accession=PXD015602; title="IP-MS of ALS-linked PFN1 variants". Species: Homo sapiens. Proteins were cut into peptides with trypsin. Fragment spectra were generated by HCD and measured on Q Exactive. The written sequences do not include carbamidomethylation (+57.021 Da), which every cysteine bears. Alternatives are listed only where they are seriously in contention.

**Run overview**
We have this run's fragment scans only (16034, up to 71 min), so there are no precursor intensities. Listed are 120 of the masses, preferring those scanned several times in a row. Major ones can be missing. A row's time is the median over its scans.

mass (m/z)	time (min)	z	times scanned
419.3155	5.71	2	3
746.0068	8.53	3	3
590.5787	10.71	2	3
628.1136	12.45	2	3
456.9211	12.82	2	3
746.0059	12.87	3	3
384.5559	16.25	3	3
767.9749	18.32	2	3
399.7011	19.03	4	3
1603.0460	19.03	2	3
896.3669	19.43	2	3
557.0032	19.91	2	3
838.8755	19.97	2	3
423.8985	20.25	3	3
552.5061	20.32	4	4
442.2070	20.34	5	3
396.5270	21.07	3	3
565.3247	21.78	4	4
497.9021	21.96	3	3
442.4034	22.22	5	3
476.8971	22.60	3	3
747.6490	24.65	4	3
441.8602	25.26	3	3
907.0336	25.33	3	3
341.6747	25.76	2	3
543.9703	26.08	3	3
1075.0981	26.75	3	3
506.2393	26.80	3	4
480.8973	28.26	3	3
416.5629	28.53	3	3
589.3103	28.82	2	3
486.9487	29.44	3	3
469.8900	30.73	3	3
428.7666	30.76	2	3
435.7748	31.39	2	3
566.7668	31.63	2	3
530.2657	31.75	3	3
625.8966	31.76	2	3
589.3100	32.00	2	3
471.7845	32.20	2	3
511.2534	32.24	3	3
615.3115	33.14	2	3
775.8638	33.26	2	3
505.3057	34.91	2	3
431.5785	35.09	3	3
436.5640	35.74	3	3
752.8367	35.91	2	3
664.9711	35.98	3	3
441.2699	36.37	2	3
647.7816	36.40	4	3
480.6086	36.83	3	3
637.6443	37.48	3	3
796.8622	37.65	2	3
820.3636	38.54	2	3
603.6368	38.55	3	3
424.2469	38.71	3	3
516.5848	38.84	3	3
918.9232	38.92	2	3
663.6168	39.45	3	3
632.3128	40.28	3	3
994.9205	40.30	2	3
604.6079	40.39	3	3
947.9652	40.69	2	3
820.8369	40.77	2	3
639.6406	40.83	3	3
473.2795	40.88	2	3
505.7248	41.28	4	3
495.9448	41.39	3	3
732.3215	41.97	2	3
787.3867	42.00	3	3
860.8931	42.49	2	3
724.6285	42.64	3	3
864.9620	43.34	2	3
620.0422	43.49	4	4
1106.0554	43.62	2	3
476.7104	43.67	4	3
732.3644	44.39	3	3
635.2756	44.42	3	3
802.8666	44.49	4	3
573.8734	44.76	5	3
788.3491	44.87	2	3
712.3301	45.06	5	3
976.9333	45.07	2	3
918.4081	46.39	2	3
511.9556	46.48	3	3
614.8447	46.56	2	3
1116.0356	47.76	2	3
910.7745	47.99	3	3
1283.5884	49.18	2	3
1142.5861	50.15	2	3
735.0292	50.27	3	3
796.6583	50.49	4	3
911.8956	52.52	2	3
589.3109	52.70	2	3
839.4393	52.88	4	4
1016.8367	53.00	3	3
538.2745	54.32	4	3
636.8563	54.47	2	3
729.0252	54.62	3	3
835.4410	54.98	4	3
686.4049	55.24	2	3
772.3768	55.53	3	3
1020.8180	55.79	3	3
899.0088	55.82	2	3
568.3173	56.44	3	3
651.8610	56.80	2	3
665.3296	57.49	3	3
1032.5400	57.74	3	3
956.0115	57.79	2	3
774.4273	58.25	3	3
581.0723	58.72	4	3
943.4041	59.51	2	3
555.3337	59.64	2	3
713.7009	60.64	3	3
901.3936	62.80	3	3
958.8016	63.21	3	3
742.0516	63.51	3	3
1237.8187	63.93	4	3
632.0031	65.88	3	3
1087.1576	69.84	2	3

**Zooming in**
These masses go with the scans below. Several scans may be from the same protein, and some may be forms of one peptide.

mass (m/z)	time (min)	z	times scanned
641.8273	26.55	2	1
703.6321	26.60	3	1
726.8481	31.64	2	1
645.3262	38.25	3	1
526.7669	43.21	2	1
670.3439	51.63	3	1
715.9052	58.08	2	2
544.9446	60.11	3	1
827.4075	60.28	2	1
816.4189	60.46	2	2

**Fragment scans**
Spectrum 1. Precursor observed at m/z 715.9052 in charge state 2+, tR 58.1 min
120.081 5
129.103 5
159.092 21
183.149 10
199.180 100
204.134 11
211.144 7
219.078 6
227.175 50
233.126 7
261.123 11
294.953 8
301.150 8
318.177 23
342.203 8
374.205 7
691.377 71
Fragment annotation:
204.134  y(2)
318.177  y(3)
691.377  y(6)
227.175  b(2)
129.103  y(1)-H2O
301.150  y(3)-NH3
199.180  a(2)
233.126  internal PY-CO
261.123  internal PY
342.203  internal ILD
374.205  internal PYI
159.092  immonium W
Peptide matches:
* LILDWVPYINGK 90%
Source protein: Cytochrome b-c1 complex subunit 10 (UQCR11, O14957)

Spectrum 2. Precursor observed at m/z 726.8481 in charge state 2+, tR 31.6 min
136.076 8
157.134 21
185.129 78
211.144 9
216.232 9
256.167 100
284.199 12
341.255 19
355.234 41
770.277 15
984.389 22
Fragment annotation:
185.129  b(2)
256.167  b(3)
355.234  b(4)
157.134  a(2)
284.199  internal LAV
Peptide matches:
* ALAVDPTEFACMK 90%
Source protein: Photoreceptor-specific nuclear receptor (NR2E3, Q9Y5X4)

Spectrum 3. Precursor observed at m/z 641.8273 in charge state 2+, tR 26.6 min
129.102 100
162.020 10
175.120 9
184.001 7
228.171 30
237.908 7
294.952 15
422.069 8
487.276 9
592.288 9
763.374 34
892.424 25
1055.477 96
Fragment annotation:
175.120  y(1)
1055.477  y(7)
228.171  b(2)
Peptide matches:
* KVICQYCRR 90%
Source protein: Zinc finger protein 292 (ZNF292, O60281)

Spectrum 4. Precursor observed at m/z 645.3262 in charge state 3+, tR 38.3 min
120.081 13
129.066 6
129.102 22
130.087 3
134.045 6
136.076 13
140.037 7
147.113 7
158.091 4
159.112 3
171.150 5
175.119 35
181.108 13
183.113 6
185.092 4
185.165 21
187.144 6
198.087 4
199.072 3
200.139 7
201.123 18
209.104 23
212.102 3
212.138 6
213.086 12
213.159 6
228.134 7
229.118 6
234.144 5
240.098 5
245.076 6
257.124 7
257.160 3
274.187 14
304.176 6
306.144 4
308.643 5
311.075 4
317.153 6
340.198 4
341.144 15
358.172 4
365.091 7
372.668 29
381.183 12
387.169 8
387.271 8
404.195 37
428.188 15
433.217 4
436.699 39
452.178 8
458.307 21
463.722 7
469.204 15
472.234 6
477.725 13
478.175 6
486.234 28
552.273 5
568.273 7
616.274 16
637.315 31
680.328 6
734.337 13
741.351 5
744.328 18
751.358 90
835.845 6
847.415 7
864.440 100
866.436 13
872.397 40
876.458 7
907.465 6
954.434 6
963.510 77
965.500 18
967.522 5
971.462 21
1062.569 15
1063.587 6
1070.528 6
Fragment annotation:
147.113  y(1)
872.397  y(8)
436.699  y(8)²⁺
971.462  y(9)
486.234  y(9)²⁺
1070.528  y(10)
751.358  b(7)
864.440  b(8)
963.510  b(9)
1062.569  b(10)
129.102  y(1)-H2O
130.087  y(1)-NH3
201.123  y(4)-NH3²⁺
428.188  y(8)-NH3²⁺
954.434  y(9)-NH3
477.725  y(9)-NH3²⁺
734.337  b(7)-NH3
847.415  b(8)-NH3
185.165  internal LV-CO
213.159  internal LV
306.144  internal TGF
120.081  immonium F
Peptide matches:
* KSTGFETLVVTSEDGITK plus a sodium ion in place of a proton (+21.982 Da), site not determined 40%
* something unlisted 60%
Source protein: Enoyl-CoA delta isomerase 2 (ECI2, O75521), if the peptide is right

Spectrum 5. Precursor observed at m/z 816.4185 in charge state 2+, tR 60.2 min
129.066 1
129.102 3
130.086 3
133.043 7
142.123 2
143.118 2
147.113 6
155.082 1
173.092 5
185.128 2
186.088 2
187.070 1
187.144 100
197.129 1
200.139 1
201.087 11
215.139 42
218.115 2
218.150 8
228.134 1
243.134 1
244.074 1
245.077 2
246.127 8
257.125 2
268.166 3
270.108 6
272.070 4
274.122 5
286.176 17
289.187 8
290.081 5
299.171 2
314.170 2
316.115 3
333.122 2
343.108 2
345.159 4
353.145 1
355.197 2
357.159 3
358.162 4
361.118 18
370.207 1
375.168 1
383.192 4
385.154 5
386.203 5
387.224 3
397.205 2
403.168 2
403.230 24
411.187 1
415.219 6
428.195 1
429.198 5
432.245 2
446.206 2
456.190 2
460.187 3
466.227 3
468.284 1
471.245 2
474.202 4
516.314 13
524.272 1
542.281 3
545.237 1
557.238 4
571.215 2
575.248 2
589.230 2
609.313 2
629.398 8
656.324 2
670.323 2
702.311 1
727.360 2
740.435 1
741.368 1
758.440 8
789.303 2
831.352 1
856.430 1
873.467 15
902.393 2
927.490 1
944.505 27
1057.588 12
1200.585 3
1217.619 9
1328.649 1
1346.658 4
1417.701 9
Fragment annotation:
147.113  y(1)
218.150  y(2)
289.187  y(3)
403.230  y(4)
516.314  y(5)
629.398  y(6)
758.440  y(7)
873.467  y(8)
944.505  y(9)
1057.588  y(10)
1217.619  y(11)
609.313  y(11)²⁺
1346.658  y(12)
1417.701  y(13)
215.139  b(2)
286.176  b(3)
415.219  b(4)
575.248  b(5)
129.102  y(1)-H2O
130.086  y(1)-NH3
200.139  y(2)-H2O
386.203  y(4)-NH3
740.435  y(7)-H2O
1200.585  y(11)-NH3
1328.649  y(12)-H2O
197.129  b(2)-H2O
268.166  b(3)-H2O
397.205  b(4)-H2O
557.238  b(5)-H2O
670.323  b(6)-H2O
187.144  a(2)
387.224  a(4)
173.092  internal AE-CO
185.128  internal IA
186.088  internal NA
187.070  internal AD
201.087  internal AE
228.134  internal IN
243.134  internal EL
245.077  internal DE
246.127  internal CL-CO
257.125  internal NAA
272.070  internal EC-H2O
274.122  internal CL
290.081  internal EC
299.171  internal INA
314.170  internal IAE
316.115  internal ADE
343.108  internal AEC-H2O
345.159  internal CLA
358.162  internal DEL
361.118  internal AEC
370.207  internal INAA
429.198  internal LADE
460.187  internal CLAD
471.245  internal DELI
474.202  internal IAEC
133.043  immonium C(cam)
Peptide matches:
* TIAECLADELINAAK 99%
Source protein: Small ribosomal subunit protein uS7 (RPS5, P46782)

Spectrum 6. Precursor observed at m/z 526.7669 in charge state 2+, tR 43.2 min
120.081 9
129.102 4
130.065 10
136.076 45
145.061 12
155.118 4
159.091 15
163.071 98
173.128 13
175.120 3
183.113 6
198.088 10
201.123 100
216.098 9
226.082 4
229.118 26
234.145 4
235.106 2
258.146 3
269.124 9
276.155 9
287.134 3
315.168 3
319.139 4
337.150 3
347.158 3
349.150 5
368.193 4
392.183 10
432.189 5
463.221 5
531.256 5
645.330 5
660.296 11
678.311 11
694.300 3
Fragment annotation:
163.071  y(2)
276.155  y(3)
229.118  b(2)
392.183  b(3)
463.221  b(4)
678.311  b(6)
145.061  y(2)-H2O
258.146  y(3)-H2O
660.296  b(6)-H2O
201.123  a(2)
198.088  internal NT-H2O
216.098  internal NT
235.106  internal YA
269.124  internal ANT-H2O
287.134  internal ANT
315.168  internal NTV
349.150  internal YAN
136.076  immonium Y
Peptide matches:
* DLYANTVLSG 99%
Source protein: Actin, cytoplasmic 1 (ACTB, P60709) (or a close relative)

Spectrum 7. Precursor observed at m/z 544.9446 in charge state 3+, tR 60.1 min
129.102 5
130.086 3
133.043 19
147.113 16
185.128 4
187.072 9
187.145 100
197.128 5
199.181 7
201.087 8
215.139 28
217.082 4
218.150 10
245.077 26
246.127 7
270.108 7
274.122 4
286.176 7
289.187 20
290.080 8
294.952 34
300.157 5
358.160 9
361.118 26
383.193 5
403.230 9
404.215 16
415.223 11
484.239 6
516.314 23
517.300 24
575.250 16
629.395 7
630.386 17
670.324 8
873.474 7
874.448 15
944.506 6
Against scan 5, this peptide measures about 0.99 Da heavier. Recurring here: scan 5's b(2), b(3), b(4), b(5), y(1), y(2) and y(3). Shifted by that mass: scan 5's y(4) to 404.215, y(5) to 517.300, y(6) to 630.386, y(8) to 874.448.
Fragment annotation:
147.113  y(1)
218.150  y(2)
289.187  y(3)
404.215  y(4)
517.300  y(5)
630.386  y(6)
874.448  y(8)
215.139  b(2)
286.176  b(3)
415.223  b(4)
575.250  b(5)
129.102  y(1)-H2O
130.086  y(1)-NH3
197.128  b(2)-H2O
670.324  b(6)-H2O
187.145  a(2)
185.128  internal IA
187.072  internal AD
201.087  internal AE
217.082  internal DE-CO
245.077  internal DE
246.127  internal CL-CO
274.122  internal CL
290.080  internal EC
300.157  internal LAD
358.160  internal DEL
361.118  internal AEC
133.043  immonium C(cam)
Peptide matches:
* TIAECLADELIN[Deamidated]AAK 75%
* TIAECLADELINAAK isolated at M+1 20%
Source protein: Small ribosomal subunit protein uS7 (RPS5, P46782)

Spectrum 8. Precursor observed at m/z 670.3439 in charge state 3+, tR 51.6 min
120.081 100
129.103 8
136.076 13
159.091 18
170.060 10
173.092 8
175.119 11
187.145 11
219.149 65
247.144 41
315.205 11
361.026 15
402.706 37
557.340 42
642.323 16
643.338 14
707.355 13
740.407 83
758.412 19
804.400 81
Fragment annotation:
175.119  y(1)
707.355  y(6)
804.400  y(7)
402.706  y(7)²⁺
247.144  b(2)
758.412  b(7)
740.407  b(7)-H2O
219.149  a(2)
173.092  internal TA
120.081  immonium F
Peptide matches:
* FVVDPSIFTAQPNTM[Oxidation]LGR 90%
Source protein: BTB/POZ domain-containing protein 10 (BTBD10, Q9BSF8)

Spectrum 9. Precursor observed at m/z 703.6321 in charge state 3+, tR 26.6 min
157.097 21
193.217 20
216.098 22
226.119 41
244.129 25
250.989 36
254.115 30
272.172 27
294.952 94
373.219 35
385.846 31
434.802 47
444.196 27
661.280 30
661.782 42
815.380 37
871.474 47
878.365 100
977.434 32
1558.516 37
Fragment annotation:
272.172  y(2)
373.219  y(3)
878.365  y(8)
977.434  y(9)
661.280  y(12)²⁺
216.098  b(2)
661.782  y(12)²⁺+i
Peptide matches:
* SQEATEAAPSCVGDM[Oxidation]ADTPR 90%
Source protein: Septin-9 (SEPTIN9, Q9UHD8)

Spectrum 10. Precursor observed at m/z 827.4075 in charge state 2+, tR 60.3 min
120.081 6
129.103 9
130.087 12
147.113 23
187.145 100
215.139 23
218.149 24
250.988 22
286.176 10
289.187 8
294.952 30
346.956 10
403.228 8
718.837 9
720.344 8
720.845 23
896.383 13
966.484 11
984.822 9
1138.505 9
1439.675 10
Compared with scan 5, the neutral mass is about 21.98 Da heavier. Recurring here: that scan's b(2), b(3), y(1), y(2), y(3) and y(4). Shifted by that mass: scan 5's y(9) to 966.484, y(13) to 1439.675.
Fragment annotation:
147.113  y(1)
218.149  y(2)
289.187  y(3)
403.228  y(4)
966.484  y(9)
1439.675  y(13)
720.344  y(13)²⁺
215.139  b(2)
286.176  b(3)
896.383  b(8)
1138.505  b(10)
129.103  y(1)-H2O
130.087  y(1)-NH3
187.145  a(2)
Peptide matches:
* TIAECLADELINAAK with a sodium ion in place of a proton (+21.982 Da) (unlocalised) 90%
Source protein: Small ribosomal subunit protein uS7 (RPS5, P46782)

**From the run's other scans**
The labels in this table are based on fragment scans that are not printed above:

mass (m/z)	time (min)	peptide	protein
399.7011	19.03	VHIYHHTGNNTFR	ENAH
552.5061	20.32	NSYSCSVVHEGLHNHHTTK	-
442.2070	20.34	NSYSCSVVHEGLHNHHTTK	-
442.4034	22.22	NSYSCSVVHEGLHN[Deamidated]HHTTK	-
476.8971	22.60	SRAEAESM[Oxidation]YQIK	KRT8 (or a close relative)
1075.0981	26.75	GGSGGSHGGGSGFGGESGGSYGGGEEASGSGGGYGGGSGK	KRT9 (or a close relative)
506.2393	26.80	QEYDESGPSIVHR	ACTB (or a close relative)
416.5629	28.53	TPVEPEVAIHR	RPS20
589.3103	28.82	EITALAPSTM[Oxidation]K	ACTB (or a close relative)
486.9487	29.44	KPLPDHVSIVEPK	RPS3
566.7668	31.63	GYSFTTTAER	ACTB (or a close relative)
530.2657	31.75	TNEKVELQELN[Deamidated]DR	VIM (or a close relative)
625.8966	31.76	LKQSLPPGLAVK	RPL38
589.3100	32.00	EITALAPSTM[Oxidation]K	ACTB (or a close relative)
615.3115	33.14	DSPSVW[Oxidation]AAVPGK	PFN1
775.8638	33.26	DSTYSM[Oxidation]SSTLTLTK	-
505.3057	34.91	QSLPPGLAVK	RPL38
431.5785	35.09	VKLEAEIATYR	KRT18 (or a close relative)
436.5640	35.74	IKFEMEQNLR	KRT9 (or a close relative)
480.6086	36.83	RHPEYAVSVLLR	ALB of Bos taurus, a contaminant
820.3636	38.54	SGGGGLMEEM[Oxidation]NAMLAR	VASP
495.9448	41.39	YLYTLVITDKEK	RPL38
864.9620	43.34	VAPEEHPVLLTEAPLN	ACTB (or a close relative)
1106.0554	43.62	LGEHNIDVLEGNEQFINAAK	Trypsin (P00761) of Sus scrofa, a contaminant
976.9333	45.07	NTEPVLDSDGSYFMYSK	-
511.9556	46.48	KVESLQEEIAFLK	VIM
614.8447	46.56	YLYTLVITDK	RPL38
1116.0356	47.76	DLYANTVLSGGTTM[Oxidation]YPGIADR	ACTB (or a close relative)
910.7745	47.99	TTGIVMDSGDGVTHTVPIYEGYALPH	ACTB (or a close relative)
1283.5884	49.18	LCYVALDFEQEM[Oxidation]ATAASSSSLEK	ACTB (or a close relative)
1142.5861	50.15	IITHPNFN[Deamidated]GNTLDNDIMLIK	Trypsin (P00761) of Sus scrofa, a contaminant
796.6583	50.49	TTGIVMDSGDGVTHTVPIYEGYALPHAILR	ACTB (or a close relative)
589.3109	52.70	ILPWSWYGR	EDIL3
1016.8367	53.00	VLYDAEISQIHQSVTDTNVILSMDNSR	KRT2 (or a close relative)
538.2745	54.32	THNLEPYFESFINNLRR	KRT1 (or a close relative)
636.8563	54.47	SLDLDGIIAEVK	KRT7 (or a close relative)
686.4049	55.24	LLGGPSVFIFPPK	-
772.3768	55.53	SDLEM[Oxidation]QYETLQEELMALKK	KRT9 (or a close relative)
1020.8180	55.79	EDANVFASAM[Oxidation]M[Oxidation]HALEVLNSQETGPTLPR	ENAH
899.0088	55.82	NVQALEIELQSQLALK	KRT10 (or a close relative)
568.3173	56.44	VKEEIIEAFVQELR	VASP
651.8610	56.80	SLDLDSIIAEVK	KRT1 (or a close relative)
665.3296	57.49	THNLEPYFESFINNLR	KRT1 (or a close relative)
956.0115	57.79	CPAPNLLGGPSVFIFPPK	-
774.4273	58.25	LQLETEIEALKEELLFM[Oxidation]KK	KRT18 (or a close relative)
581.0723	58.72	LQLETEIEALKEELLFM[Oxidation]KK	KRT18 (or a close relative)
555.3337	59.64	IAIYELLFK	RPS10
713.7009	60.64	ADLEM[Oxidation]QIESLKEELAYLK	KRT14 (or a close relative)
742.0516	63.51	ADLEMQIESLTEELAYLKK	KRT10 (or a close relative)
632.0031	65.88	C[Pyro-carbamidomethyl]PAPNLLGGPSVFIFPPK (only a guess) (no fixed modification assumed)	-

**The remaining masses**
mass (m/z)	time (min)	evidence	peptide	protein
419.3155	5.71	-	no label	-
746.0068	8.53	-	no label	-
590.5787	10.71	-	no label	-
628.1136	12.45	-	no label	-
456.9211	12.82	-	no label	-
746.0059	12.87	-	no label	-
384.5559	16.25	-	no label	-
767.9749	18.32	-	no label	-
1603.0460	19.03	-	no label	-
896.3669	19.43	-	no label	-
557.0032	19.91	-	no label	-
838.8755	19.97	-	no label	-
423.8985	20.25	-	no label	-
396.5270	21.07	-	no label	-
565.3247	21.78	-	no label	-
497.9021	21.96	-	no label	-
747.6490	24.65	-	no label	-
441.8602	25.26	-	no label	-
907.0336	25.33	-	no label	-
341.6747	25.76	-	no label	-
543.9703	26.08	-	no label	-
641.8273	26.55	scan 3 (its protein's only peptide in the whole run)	KVICQYCRR	ZNF292 (rests on one peptide)
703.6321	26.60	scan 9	SQEATEAAPSCVGDM[Oxidation]ADTPR	SEPTIN9
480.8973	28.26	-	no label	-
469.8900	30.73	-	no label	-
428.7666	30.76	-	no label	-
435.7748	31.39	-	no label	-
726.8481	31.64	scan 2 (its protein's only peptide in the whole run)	ALAVDPTEFACMK	NR2E3 (rests on one peptide)
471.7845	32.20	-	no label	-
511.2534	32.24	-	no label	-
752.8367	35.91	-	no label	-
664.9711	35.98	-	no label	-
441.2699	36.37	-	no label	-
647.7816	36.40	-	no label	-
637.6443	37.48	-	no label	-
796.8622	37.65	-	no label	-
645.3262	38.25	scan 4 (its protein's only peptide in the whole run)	KSTGFETLVVTSEDGITK and a sodium ion in place of a proton (+21.982 Da), position not fixed by the fragments (only a guess)	ECI2, if the peptide is right (rests on one peptide)
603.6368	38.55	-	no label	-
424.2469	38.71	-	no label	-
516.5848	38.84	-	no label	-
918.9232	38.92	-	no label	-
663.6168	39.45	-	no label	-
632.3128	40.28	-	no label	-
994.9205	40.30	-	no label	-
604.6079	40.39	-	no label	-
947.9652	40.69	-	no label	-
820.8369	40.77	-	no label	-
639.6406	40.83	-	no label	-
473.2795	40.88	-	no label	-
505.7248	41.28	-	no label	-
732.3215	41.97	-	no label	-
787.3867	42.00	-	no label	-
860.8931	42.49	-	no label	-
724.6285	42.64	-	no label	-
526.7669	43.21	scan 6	DLYANTVLSG	ACTB (or a close relative)
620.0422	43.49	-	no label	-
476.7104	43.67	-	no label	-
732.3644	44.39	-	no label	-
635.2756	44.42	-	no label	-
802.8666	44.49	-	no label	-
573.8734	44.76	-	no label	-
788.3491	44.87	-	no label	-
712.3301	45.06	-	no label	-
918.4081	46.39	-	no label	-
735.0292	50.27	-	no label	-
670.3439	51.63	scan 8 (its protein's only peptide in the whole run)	FVVDPSIFTAQPNTM[Oxidation]LGR	BTBD10 (rests on one peptide)
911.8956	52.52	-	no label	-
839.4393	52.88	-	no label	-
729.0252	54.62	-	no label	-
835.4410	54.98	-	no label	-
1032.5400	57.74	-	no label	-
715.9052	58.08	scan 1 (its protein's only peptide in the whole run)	LILDWVPYINGK	UQCR11 (rests on one peptide)
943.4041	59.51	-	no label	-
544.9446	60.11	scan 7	TIAECLADELIN[Deamidated]AAK (uncertain)	RPS5
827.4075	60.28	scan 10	TIAECLADELINAAK with a sodium ion in place of a proton (+21.982 Da); the site is not settled	RPS5
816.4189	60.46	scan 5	TIAECLADELINAAK	RPS5
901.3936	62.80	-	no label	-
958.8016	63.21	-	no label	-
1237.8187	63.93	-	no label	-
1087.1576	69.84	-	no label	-